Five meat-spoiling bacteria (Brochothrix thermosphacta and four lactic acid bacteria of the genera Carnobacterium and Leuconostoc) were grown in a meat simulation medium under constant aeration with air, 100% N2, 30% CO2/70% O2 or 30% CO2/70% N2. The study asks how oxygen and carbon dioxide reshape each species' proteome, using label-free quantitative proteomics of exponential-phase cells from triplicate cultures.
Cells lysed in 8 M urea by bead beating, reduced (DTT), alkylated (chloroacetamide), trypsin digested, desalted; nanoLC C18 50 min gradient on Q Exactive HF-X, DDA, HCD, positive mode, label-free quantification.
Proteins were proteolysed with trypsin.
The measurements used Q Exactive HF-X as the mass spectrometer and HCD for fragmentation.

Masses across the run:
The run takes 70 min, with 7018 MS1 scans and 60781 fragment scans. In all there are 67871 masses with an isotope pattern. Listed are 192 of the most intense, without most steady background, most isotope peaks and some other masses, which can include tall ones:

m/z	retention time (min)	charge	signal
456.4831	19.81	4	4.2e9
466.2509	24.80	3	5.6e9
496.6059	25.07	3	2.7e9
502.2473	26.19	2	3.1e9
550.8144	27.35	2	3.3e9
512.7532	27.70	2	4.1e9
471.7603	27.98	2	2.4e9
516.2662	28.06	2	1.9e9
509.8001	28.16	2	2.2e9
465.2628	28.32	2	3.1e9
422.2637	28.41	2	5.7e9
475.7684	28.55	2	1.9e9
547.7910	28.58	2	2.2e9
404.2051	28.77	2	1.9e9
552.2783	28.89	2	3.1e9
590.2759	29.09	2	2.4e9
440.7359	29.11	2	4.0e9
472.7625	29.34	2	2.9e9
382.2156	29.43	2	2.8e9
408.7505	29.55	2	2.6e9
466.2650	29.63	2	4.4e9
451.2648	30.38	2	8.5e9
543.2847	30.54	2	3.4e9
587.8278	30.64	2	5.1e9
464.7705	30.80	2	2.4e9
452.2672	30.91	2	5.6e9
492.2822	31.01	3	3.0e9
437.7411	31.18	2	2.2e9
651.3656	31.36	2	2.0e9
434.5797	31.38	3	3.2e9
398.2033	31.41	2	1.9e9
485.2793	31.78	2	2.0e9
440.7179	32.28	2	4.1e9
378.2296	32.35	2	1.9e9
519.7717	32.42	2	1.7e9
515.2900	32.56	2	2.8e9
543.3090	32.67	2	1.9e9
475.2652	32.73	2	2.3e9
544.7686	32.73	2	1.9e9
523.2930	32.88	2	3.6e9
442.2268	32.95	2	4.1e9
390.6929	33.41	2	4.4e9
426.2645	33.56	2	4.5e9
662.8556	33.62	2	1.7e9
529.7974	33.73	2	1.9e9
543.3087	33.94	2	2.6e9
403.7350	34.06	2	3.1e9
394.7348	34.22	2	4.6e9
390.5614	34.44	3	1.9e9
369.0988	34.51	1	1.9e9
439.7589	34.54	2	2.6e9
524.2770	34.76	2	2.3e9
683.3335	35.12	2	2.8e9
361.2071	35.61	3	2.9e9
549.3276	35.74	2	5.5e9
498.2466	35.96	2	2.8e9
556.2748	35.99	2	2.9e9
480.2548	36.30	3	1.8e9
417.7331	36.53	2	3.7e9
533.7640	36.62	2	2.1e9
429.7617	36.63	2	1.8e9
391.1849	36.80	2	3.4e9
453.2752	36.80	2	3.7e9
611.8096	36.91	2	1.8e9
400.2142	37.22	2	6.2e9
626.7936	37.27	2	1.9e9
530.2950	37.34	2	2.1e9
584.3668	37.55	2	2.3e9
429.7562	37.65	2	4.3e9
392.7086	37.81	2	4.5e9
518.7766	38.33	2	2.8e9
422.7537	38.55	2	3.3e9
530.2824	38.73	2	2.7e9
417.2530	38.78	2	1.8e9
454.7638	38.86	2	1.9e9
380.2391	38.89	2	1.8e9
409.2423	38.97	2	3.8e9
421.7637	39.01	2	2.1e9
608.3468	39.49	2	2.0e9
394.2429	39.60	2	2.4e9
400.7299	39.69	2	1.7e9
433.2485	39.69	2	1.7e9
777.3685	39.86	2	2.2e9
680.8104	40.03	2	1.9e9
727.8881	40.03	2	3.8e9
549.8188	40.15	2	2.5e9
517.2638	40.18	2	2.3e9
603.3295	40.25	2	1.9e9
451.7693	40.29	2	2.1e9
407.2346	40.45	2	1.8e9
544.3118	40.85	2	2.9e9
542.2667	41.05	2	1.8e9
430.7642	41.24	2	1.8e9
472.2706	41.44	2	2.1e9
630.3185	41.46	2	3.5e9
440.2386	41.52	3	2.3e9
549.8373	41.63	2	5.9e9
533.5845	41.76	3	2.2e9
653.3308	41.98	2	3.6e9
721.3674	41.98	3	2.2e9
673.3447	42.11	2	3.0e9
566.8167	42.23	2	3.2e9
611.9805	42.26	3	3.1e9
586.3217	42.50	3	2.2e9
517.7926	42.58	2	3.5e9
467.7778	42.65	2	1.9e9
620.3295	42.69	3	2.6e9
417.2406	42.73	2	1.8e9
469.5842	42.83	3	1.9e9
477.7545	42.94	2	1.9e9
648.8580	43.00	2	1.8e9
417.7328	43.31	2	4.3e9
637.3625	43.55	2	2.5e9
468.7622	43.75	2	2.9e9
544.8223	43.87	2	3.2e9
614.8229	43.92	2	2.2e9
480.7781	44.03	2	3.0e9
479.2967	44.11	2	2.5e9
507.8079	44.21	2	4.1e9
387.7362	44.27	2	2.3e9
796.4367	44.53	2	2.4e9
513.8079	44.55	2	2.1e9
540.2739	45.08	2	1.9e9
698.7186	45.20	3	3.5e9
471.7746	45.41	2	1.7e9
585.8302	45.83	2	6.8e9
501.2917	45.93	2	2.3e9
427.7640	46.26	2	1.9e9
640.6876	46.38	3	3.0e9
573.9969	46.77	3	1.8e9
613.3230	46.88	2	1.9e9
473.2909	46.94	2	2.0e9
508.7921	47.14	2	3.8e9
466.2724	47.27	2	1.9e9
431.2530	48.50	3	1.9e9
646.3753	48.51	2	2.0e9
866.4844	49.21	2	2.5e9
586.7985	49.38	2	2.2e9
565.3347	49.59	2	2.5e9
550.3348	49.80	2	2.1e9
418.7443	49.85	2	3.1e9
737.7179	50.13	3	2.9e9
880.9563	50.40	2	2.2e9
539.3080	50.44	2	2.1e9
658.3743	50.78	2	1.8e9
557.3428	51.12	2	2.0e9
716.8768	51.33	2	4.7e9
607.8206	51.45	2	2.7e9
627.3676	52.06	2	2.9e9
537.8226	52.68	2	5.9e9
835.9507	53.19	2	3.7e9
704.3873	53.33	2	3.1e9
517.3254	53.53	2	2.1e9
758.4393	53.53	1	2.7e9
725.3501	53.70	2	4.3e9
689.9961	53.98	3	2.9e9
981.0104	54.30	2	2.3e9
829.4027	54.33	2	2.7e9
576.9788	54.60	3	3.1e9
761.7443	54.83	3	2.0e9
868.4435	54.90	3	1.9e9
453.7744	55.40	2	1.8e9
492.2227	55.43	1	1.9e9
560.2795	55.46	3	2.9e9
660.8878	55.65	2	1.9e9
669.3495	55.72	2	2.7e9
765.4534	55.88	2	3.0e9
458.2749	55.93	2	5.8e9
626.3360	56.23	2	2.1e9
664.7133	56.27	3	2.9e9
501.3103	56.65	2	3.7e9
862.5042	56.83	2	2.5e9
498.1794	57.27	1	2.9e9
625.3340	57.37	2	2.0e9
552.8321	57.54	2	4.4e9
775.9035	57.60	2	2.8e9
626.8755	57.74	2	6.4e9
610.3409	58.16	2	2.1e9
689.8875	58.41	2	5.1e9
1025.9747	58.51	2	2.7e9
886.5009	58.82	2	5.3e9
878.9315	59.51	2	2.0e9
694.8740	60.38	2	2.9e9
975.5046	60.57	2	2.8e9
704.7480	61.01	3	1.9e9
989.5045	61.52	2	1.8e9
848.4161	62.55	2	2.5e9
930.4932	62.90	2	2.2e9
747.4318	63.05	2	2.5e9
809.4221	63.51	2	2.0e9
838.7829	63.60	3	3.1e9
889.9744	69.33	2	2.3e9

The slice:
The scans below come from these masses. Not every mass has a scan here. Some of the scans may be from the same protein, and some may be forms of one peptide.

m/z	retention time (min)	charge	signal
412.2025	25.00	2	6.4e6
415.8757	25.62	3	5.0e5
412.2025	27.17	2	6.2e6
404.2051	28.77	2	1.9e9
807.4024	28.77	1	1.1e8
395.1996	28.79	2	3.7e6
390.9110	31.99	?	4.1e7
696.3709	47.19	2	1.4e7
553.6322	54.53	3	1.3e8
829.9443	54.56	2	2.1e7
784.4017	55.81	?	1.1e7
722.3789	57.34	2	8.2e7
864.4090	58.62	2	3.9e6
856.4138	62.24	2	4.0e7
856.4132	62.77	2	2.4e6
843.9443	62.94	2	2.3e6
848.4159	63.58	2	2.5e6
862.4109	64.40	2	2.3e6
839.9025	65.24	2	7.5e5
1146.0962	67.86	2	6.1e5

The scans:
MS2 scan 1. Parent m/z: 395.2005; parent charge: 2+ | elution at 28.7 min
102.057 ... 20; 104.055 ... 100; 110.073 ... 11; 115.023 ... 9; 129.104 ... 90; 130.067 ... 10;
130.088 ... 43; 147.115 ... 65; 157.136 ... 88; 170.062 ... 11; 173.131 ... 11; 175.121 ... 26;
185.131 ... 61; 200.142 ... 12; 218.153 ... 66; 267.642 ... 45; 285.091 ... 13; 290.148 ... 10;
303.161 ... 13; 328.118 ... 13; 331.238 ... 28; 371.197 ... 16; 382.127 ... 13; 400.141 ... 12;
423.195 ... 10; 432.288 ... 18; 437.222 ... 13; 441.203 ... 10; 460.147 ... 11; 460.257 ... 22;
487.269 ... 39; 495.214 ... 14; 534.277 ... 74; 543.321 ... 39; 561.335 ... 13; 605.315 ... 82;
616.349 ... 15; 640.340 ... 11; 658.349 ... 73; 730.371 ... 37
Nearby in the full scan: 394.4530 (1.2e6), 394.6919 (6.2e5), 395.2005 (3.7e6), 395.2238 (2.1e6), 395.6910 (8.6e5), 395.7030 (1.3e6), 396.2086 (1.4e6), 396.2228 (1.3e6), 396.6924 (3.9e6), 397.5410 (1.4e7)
Candidate sequences:
1. MD(-18.01)ETLAK, probability 70%
2. MDE(-18.01)TLAK, probability 15%
Localization is not certain.
Source protein: Phosphoketolase family protein (KII88_08430, A0AB35G1H8)
Assignments, assuming the first: y1 = 147.115, y2 = 218.153, y3 = 331.238, y4 = 432.288, y5 = 561.335, y6 = 658.349, y1-H2O = 129.104, y1-NH3 = 130.088, y2-H2O = 200.142, y5-H2O = 543.321, y6-H2O = 640.340, internal-D(-18.01)ET = 328.118, internal-D(-18.01)ETL = 441.203, imm E = 102.057, imm M = 104.055

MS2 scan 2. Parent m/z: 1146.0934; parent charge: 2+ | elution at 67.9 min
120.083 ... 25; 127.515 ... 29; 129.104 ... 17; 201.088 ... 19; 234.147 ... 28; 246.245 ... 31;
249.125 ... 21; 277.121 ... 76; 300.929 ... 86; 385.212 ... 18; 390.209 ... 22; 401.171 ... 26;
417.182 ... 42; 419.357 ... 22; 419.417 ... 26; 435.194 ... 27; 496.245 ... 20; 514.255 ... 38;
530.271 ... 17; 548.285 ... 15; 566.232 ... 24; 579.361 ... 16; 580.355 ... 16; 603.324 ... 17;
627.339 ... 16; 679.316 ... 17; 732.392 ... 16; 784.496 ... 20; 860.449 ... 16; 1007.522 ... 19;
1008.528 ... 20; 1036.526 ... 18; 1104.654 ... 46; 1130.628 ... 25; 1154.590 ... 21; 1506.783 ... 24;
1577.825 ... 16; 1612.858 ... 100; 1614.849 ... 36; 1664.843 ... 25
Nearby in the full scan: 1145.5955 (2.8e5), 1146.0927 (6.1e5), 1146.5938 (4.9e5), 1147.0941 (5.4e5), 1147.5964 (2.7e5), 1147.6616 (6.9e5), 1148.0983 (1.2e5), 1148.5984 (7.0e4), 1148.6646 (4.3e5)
Candidate sequences:
1. EAAEILSAN(+0.98)GAIDQAAADTFIAK, probability 45%
2. EAAEILSANGAIDQ(+0.98)AAADTFIAK, probability 10%
Localization is not certain.
Source protein: Phosphoketolase family protein (KII88_08430, A0AB35G1H8), if the peptide is right
Assignments, assuming the first: y5 = 579.361, y15 = 1506.783, y16 = 1577.825, y17 = 1664.843, b2 = 201.088, b4 = 401.171, b5 = 514.255, b6 = 627.339, y1-H2O = 129.104, b5-H2O = 496.245, imm F = 120.083

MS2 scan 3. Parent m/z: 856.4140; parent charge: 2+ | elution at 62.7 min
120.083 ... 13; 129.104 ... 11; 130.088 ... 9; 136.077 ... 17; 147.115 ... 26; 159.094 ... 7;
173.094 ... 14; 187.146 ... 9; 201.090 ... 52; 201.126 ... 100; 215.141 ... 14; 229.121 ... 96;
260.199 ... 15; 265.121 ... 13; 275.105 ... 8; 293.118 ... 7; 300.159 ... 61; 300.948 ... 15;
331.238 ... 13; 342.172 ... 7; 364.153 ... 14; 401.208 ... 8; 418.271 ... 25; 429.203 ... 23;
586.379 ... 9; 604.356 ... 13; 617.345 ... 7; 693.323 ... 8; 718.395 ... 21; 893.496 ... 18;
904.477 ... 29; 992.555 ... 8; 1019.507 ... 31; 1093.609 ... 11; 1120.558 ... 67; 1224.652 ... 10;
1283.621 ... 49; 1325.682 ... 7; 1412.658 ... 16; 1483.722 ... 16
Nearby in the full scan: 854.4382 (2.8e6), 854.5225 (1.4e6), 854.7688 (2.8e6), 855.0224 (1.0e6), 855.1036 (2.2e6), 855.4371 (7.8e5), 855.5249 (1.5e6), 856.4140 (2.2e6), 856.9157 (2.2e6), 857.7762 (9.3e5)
Candidate sequences: unknown

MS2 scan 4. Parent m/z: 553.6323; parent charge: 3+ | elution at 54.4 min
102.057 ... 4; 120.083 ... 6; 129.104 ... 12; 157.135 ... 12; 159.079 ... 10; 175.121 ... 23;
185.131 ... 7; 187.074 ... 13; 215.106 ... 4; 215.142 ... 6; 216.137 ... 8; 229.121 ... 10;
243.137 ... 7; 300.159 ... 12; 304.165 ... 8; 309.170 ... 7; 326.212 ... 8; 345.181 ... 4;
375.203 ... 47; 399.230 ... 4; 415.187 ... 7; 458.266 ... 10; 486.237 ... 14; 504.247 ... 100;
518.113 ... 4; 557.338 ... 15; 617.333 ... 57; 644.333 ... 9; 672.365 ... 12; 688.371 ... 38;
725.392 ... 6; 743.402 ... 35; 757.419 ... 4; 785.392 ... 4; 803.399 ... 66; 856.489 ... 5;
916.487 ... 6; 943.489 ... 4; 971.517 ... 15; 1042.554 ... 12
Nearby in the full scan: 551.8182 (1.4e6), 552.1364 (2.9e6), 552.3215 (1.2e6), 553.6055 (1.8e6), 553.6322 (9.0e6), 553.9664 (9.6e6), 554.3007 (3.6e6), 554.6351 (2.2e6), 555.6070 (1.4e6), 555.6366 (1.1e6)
Candidate sequences:
1. SKELVDALDALEAER, probability 99%
Source protein: Transcription termination/antitermination protein NusA (nusA, A0AB35FXI8)
Assignments: y1 = 175.121, y2 = 304.165, y3 = 375.203, y4 = 504.247, y5 = 617.333, y5²⁺ = 309.170, y6 = 688.371, y7 = 803.399, y8 = 916.487, b2 = 216.137, b3 = 345.181, b4 = 458.266, b5 = 557.338, b6 = 672.365, b7 = 743.402, b8 = 856.489, b9 = 971.517, b10 = 1042.554, y4-H2O = 486.237, y7-H2O = 785.392, b7-H2O = 725.392, internal-AL-CO = 157.135, internal-DA-CO = 159.079, internal-AL = 185.131, internal-DA = 187.074, internal-VD = 215.106, internal-EL-CO = 215.142, internal-LD = 229.121, internal-EL = 243.137, internal-DAL = 300.159, internal-LVDA = 399.230, internal-DALD = 415.187, imm E = 102.057

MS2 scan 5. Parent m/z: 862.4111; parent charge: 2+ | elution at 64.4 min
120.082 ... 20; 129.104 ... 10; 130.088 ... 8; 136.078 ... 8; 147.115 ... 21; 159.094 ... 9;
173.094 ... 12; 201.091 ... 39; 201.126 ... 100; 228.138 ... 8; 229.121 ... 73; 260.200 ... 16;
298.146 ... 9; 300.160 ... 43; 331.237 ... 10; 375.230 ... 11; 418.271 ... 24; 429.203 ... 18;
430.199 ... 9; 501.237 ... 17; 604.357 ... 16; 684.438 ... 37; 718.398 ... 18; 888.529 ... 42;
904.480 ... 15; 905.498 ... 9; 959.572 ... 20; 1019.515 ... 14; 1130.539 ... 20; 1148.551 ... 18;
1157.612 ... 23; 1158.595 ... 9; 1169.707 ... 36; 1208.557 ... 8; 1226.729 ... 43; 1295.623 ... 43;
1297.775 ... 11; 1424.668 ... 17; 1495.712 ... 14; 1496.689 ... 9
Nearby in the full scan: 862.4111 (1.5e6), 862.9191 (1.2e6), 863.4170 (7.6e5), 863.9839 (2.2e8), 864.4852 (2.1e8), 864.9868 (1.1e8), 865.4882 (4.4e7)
Candidate sequences:
1. DIAEFT(+27.99)DWNWSALK, probability 90%
Source protein: Phosphoketolase family protein (KII88_08430, A0AB35G1H8)
Assignments: y1 = 147.115, y2 = 260.200, y3 = 331.237, y4 = 418.271, y5 = 604.357, y6 = 718.398, y7 = 904.480, y8 = 1019.515, y9 = 1148.551, y10 = 1295.623, y11 = 1424.668, y12 = 1495.712, b2 = 229.121, b3 = 300.160, b4 = 429.203, y1-H2O = 129.104, y1-NH3 = 130.088, y9-H2O = 1130.539, a2 = 201.126, internal-AE-CO = 173.094, internal-AE = 201.091, imm F = 120.082, imm W = 159.094

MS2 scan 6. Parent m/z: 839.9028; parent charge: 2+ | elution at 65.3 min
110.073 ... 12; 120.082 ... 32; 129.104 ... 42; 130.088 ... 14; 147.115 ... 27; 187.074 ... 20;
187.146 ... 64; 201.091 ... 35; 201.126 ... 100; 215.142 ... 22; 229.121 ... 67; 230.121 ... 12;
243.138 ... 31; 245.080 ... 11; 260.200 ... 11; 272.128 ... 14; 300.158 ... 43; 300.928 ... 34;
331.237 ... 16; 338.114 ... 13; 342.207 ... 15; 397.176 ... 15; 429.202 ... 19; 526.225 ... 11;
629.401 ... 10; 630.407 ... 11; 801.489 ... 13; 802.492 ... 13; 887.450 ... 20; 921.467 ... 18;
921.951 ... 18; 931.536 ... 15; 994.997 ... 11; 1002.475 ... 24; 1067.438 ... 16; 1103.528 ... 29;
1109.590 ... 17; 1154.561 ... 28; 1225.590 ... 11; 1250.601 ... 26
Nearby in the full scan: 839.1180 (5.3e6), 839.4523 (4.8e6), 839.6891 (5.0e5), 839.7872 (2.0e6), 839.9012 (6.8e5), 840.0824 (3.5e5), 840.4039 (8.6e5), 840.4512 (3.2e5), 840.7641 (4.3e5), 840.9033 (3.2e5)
Relative to scan 5, this peptide measures about 45.02 Da lighter. The peaks in common include scan 5's b2, b3, b4, y1, y2 and y3. Shifted by that mass: scan 5's y9 to 1103.528, y10 to 1250.601.
Candidate sequences:
1. DIAEFTDWN(-17.03)WSALK, probability 70%
Source protein: Phosphoketolase family protein (KII88_08430, A0AB35G1H8), if the peptide is right
Assignments: y1 = 147.115, y2 = 260.200, y3 = 331.237, y7 = 887.450, y8 = 1002.475, y9 = 1103.528, y10 = 1250.601, b2 = 229.121, b3 = 300.158, b4 = 429.202, y1-H2O = 129.104, y1-NH3 = 130.088, a2 = 201.126, internal-AE = 201.091, imm F = 120.082

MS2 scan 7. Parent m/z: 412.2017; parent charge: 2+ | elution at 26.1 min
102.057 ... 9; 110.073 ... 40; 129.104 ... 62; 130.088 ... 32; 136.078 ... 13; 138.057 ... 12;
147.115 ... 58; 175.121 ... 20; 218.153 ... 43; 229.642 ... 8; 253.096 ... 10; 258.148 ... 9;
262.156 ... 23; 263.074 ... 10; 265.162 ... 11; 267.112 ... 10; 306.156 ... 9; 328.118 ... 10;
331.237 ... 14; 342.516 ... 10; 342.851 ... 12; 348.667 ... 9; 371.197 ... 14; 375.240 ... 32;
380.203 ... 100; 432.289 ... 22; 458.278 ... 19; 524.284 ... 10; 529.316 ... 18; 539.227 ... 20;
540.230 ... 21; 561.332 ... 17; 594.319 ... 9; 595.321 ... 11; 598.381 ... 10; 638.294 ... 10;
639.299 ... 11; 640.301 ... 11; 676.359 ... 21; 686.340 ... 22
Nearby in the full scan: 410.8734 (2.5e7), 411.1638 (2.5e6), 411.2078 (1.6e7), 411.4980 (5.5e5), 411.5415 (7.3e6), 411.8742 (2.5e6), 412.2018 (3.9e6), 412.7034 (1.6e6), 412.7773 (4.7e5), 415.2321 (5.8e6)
Candidate sequences:
1. M(+15.99)DETLAK, probability 99%
Source protein: Phosphoketolase family protein (KII88_08430, A0AB35G1H8)
Assignments: y1 = 147.115, y2 = 218.153, y3 = 331.237, y4 = 432.289, y5 = 561.332, y6 = 676.359, b2 = 263.074, y1-H2O = 129.104, y1-NH3 = 130.088, b3-CH4SO = 328.118, parent-CH4SO²⁺ = 380.203, imm E = 102.057

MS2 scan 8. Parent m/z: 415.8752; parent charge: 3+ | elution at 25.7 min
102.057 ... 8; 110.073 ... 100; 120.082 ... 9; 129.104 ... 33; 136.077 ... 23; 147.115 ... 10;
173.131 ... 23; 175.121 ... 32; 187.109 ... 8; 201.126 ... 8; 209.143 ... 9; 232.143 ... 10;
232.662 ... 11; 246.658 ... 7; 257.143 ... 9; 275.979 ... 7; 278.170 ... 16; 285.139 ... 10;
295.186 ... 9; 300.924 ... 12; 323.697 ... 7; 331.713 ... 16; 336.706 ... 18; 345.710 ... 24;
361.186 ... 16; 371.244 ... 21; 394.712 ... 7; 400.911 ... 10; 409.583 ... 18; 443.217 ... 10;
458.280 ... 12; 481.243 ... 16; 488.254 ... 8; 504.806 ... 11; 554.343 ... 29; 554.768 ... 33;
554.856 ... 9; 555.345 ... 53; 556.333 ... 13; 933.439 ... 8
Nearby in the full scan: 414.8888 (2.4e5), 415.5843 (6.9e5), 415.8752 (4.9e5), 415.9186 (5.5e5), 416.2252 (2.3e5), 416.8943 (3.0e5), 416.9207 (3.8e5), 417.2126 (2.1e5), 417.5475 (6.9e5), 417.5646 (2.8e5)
Candidate sequences:
1. HFEVTRN(+0.98)EGR, probability 98%
Source protein: Phosphoketolase family protein (KII88_08430, A0AB35G1H8)
Assignments: y1 = 175.121, y2 = 232.143, y3 = 361.186, y8²⁺ = 481.243, y9²⁺ = 554.768, b2 = 285.139, b7²⁺ = 443.217, a2 = 257.143, imm E = 102.057, imm H = 110.073, imm F = 120.082

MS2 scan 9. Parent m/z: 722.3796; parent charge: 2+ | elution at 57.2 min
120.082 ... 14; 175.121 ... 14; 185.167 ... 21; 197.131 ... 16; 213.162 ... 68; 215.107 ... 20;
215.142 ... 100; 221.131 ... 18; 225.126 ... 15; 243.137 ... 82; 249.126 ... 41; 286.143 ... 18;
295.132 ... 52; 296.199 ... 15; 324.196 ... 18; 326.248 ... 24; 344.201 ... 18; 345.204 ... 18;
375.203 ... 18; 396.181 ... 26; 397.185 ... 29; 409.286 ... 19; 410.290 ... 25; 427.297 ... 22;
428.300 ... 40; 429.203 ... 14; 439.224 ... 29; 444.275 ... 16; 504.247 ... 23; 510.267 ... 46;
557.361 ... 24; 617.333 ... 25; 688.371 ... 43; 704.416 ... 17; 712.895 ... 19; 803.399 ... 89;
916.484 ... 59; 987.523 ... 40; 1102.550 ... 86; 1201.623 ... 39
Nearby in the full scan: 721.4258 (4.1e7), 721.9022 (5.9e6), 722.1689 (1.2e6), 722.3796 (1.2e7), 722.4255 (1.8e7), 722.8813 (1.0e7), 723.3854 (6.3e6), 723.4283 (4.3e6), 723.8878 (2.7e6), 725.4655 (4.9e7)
Compared with scan 4, this peptide measures about 215.13 Da lighter. The peaks in common include scan 4's y1, y3, y4, y5, y6, y7 and y8. Shifted by that mass: that scan's b4 to 243.137 (b2 here).
Candidate sequences:
1. ELVDALDALEAER, probability 99%
Source protein: Transcription termination/antitermination protein NusA (nusA, A0AB35FXI8)
Assignments: y1 = 175.121, y3 = 375.203, y4 = 504.247, y5 = 617.333, y6 = 688.371, y7 = 803.399, y8 = 916.484, y9 = 987.523, y10 = 1102.550, y11 = 1201.623, b2 = 243.137, b2-H2O = 225.126, b3-H2O = 324.196, b4-H2O = 439.224, b5-H2O = 510.267, a2 = 215.142, internal-LV-CO = 185.167, internal-LV = 213.162, internal-VD = 215.107, internal-VDA = 286.143, internal-DALE = 429.203

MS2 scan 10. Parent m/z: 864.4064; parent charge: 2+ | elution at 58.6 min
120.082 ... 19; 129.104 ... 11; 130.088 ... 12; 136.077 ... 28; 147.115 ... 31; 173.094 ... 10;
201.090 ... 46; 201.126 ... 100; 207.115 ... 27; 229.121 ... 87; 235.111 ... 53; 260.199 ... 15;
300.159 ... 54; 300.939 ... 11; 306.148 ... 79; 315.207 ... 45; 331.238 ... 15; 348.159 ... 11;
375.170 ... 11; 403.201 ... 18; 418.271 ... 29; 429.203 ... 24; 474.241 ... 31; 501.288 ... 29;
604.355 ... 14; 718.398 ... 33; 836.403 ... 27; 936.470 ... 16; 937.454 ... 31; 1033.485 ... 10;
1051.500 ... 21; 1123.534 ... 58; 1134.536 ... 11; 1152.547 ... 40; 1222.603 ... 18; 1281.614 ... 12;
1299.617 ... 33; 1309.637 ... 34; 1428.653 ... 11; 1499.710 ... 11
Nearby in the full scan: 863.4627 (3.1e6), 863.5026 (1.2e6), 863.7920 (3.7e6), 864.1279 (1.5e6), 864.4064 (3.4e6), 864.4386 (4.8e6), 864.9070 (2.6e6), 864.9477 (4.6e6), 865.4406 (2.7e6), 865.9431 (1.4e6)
Compared with scan 5, the neutral mass is about 3.99 Da heavier. Recurring here: scan 5's b3, b4, y1, y2, y3, y4, y5 and y6. Shifted by that mass: scan 5's y9 to 1152.547, y10 to 1299.617, y11 to 1428.653, y12 to 1499.710.
Candidate sequences:
1. DIAEFTDW(+31.99)NWSALK, probability 90%
Source protein: Phosphoketolase family protein (KII88_08430, A0AB35G1H8)
Assignments: y1 = 147.115, y2 = 260.199, y3 = 331.238, y4 = 418.271, y5 = 604.355, y6 = 718.398, y7 = 936.470, y8 = 1051.500, y9 = 1152.547, y10 = 1299.617, y11 = 1428.653, y12 = 1499.710, b2 = 229.121, b3 = 300.159, b4 = 429.203, y1-H2O = 129.104, y1-NH3 = 130.088, y8-H2O = 1033.485, y9-H2O = 1134.536, y10-H2O = 1281.614, a2 = 201.126, internal-AE-CO = 173.094, internal-AE = 201.090, internal-AEF = 348.159, imm F = 120.082

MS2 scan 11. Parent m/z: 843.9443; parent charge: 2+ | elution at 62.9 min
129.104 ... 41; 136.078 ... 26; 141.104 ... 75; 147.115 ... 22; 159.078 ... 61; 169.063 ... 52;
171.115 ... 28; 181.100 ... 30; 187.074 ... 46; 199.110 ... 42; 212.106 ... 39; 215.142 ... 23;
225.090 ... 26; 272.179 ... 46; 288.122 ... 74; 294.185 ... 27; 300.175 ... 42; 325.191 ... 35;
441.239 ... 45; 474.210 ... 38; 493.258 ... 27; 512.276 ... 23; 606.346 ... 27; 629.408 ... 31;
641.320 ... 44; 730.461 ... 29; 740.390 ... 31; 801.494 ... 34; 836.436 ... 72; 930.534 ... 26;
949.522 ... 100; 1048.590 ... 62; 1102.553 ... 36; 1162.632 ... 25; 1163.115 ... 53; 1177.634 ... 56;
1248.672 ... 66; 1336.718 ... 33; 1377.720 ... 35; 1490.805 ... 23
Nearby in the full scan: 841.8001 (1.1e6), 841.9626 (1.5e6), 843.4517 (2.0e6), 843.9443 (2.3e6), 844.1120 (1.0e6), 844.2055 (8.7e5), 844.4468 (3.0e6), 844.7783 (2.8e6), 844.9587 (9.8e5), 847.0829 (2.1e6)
Candidate sequences:
1. S(+27.99)KELVDALDALEAER, probability 35%
Source protein: Transcription termination/antitermination protein NusA (nusA, A0AB35FXI8), if the peptide is right
Assignments: y10 = 1102.553

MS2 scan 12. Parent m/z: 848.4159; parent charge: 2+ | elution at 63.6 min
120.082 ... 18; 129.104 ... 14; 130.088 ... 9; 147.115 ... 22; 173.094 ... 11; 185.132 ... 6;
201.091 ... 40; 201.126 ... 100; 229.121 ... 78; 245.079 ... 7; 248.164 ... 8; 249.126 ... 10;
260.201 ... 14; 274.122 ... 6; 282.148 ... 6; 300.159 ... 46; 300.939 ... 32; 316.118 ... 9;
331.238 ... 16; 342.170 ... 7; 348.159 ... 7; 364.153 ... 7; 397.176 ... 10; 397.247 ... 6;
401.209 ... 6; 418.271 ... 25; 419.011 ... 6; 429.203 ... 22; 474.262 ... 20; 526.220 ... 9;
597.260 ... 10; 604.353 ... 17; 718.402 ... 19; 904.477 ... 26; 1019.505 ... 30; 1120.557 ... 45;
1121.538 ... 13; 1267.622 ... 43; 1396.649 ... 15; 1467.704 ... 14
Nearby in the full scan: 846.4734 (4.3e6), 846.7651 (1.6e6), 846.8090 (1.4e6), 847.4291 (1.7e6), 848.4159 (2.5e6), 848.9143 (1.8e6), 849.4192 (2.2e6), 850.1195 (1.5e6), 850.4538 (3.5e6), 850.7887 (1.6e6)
Against scan 5, the neutral mass is about 27.99 Da lighter. The peaks in common include that scan's y1, y2, y3, y4, y5, y6, y7 and y8. Moved by the same mass: scan 5's y9 to 1120.557, y10 to 1267.622, y12 to 1467.704.
Candidate sequences:
1. DIAEFTDWNWSALK, probability 99%
Source protein: Phosphoketolase family protein (KII88_08430, A0AB35G1H8)
Assignments: y1 = 147.115, y2 = 260.201, y3 = 331.238, y4 = 418.271, y5 = 604.353, y6 = 718.402, y7 = 904.477, y8 = 1019.505, y9 = 1120.557, y10 = 1267.622, y12 = 1467.704, b2 = 229.121, b3 = 300.159, b4 = 429.203, y1-H2O = 129.104, y1-NH3 = 130.088, b3-H2O = 282.148, a2 = 201.126, a4 = 401.209, internal-AE-CO = 173.094, internal-IA = 185.132, internal-AE = 201.091, internal-FT = 249.126, internal-WS = 274.122, internal-AEF = 348.159, internal-FTD = 364.153, imm F = 120.082

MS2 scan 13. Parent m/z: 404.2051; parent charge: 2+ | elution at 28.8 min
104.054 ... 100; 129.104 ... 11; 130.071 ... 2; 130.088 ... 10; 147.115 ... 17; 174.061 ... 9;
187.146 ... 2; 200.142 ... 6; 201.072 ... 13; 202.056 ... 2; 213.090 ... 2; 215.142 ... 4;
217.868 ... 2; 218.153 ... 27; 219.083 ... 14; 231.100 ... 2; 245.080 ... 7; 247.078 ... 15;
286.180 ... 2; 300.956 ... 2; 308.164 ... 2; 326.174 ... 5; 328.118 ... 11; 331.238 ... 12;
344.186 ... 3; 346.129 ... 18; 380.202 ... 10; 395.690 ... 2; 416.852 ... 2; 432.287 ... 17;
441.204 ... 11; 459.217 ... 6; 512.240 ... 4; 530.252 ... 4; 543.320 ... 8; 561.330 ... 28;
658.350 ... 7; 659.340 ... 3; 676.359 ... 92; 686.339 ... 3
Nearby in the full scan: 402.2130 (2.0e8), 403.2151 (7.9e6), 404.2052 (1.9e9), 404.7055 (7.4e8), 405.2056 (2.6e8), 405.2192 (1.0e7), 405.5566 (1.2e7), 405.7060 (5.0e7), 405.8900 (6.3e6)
Compared with scan 7, the neutral mass is about 15.99 Da lighter. Shared peaks include scan 7's y1, y2, y3, y4, y5 and y6. Shifted by that mass: scan 7's b2 to 247.078.
Candidate sequences:
1. MDETLAK, probability 99%
Source protein: Phosphoketolase family protein (KII88_08430, A0AB35G1H8)
Assignments: y1 = 147.115, y2 = 218.153, y3 = 331.238, y4 = 432.287, y5 = 561.330, y6 = 676.359, b2 = 247.078, y1-H2O = 129.104, y1-NH3 = 130.088, y2-H2O = 200.142, y5-H2O = 543.320, y6-H2O = 658.350, a2 = 219.083, parent-NH3²⁺ = 395.690, internal-TL-CO = 187.146, internal-ET-H2O = 213.090, internal-TL = 215.142, internal-ET = 231.100, internal-DE = 245.080, internal-TLA = 286.180, internal-ETL-H2O = 326.174, internal-DET-H2O = 328.118, internal-ETL = 344.186, internal-DET = 346.129, internal-DETL = 459.217, imm M = 104.054

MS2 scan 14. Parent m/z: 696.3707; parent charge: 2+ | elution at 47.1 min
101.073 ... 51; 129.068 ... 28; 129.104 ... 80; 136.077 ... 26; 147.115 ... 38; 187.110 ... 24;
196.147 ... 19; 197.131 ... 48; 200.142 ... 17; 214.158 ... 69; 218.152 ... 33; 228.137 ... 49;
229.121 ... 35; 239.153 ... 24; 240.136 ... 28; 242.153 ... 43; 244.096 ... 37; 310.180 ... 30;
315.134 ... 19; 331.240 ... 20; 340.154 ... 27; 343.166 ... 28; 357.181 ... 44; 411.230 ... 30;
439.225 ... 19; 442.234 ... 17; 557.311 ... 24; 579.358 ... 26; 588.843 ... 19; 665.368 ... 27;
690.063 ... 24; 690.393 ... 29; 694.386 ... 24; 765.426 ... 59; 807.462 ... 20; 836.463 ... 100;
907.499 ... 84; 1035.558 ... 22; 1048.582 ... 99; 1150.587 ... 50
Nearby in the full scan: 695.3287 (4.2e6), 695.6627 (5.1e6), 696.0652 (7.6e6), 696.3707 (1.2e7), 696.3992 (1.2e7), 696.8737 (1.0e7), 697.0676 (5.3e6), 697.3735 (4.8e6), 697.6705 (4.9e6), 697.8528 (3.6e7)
Candidate sequences:
1. GAIDQAAADTFIAK, probability 99%
Source protein: Phosphoketolase family protein (KII88_08430, A0AB35G1H8)
Assignments: y1 = 147.115, y2 = 218.152, y3 = 331.240, y5 = 579.358, y6 = 694.386, y7 = 765.426, y8 = 836.463, y9 = 907.499, y10 = 1035.558, y11 = 1150.587, b2 = 129.068, b3 = 242.153, b4 = 357.181, y1-H2O = 129.104, y2-H2O = 200.142, a2 = 101.073, a3 = 214.158, internal-ID = 229.121, internal-DQ = 244.096, internal-DQA = 315.134

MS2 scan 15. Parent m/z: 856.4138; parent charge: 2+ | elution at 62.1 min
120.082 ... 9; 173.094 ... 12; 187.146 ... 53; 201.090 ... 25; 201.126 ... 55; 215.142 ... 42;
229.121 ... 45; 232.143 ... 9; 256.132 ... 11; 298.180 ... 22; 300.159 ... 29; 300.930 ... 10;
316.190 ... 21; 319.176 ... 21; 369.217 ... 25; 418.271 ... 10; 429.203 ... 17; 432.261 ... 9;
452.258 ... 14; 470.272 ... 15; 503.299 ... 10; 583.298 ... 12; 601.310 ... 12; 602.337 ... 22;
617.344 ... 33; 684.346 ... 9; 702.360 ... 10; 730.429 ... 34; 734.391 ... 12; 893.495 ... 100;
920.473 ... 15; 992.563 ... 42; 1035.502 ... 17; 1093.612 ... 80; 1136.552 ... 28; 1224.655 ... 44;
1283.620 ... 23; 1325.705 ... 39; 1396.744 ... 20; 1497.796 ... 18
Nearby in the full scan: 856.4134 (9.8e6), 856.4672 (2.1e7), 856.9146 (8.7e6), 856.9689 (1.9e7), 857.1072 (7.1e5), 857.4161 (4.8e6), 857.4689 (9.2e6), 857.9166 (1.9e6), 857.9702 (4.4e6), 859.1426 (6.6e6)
Against scan 12, the neutral mass is about 16.00 Da heavier. Recurring here: that scan's b2, b3, b4 and y4. Shifted by that mass: that scan's y6 to 734.391, y7 to 920.473, y8 to 1035.502, y9 to 1136.552, y10 to 1283.620.
Candidate sequences:
1. DIAEFTDWNW(+15.99)SALK, probability 70%
Source protein: Phosphoketolase family protein (KII88_08430, A0AB35G1H8), if the peptide is right
Assignments: y4 = 418.271, y6 = 734.391, y7 = 920.473, y8 = 1035.502, y9 = 1136.552, y10 = 1283.620, b2 = 229.121, b3 = 300.159, b4 = 429.203, y5-H2O = 602.337, a2 = 201.126, imm F = 120.082

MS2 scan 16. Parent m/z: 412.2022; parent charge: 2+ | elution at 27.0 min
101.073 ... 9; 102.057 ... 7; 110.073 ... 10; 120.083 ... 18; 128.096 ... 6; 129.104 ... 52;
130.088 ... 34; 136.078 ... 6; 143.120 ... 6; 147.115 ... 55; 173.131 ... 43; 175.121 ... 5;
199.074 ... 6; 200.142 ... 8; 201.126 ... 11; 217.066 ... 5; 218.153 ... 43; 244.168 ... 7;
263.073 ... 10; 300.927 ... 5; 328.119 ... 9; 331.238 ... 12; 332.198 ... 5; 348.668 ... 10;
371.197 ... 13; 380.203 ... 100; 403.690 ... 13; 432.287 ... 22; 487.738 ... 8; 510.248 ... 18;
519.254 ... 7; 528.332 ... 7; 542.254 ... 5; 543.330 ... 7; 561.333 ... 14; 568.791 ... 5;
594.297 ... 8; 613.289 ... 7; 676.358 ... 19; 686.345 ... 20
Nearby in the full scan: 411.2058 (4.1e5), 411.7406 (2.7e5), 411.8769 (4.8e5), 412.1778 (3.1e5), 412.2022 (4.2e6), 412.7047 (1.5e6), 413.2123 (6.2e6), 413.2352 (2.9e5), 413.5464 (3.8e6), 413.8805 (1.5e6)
The same precursor as scan 7. Shared peaks include that scan's b2, y1, y2, y3, y4, y5 and y6.
Candidate sequences:
1. M(+15.99)DETLAK, probability 99%
Source protein: Phosphoketolase family protein (KII88_08430, A0AB35G1H8)
Assignments: y1 = 147.115, y2 = 218.153, y3 = 331.238, y4 = 432.287, y5 = 561.333, y6 = 676.358, b2 = 263.073, y1-H2O = 129.104, y1-NH3 = 130.088, y2-H2O = 200.142, y2-NH3 = 201.126, b2-CH4SO = 199.074, b3-CH4SO = 328.119, b5-CH4SO = 542.254, b6-CH4SO = 613.289, parent-CH4SO²⁺ = 380.203, parent-NH3²⁺ = 403.690, imm E = 102.057

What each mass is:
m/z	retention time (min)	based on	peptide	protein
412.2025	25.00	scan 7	M(+15.99)DETLAK	Phosphoketolase family protein (A0AB35G1H8)
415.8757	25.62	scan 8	HFEVTRN(+0.98)EGR	Phosphoketolase family protein (A0AB35G1H8)
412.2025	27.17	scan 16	M(+15.99)DETLAK	Phosphoketolase family protein (A0AB35G1H8)
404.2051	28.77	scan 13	MDETLAK	Phosphoketolase family protein (A0AB35G1H8)
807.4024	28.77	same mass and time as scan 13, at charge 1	MDETLAK	Phosphoketolase family protein (A0AB35G1H8)
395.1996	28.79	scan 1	MD(-18.01)ETLAK (site uncertain)	Phosphoketolase family protein (A0AB35G1H8)
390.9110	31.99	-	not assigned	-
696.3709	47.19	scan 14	GAIDQAAADTFIAK	Phosphoketolase family protein (A0AB35G1H8)
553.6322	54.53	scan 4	SKELVDALDALEAER	nusA
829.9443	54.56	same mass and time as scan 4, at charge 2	SKELVDALDALEAER	nusA
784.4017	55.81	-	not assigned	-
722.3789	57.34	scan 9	ELVDALDALEAER	nusA
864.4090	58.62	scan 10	DIAEFTDW(+31.99)NWSALK	Phosphoketolase family protein (A0AB35G1H8)
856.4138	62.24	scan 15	DIAEFTDWNW(+15.99)SALK (uncertain)	Phosphoketolase family protein (A0AB35G1H8), if the peptide is right
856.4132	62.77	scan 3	not assigned	-
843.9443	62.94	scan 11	S(+27.99)KELVDALDALEAER (only a guess)	nusA, if the peptide is right
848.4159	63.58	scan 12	DIAEFTDWNWSALK	Phosphoketolase family protein (A0AB35G1H8)
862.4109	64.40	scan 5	DIAEFT(+27.99)DWNWSALK	Phosphoketolase family protein (A0AB35G1H8)
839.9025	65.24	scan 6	DIAEFTDWN(-17.03)WSALK (uncertain)	Phosphoketolase family protein (A0AB35G1H8), if the peptide is right
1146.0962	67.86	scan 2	EAAEILSAN(+0.98)GAIDQAAADTFIAK (only a guess)	Phosphoketolase family protein (A0AB35G1H8), if the peptide is right

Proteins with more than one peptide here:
- Scans 1, 5, 7, 8, 10, 12, 13, 14 and 16: 4 peptides of Phosphoketolase family protein (KII88_08430, A0AB35G1H8). These scans cover residues 773-817 of its 817 residues. Scans 2, 6 and 15 may belong here too.
- Scans 4 and 9: 2 peptides of Transcription termination/antitermination protein NusA (nusA, A0AB35FXI8). These scans cover residues 2-16 of its 363 residues. Scan 11 may belong here too.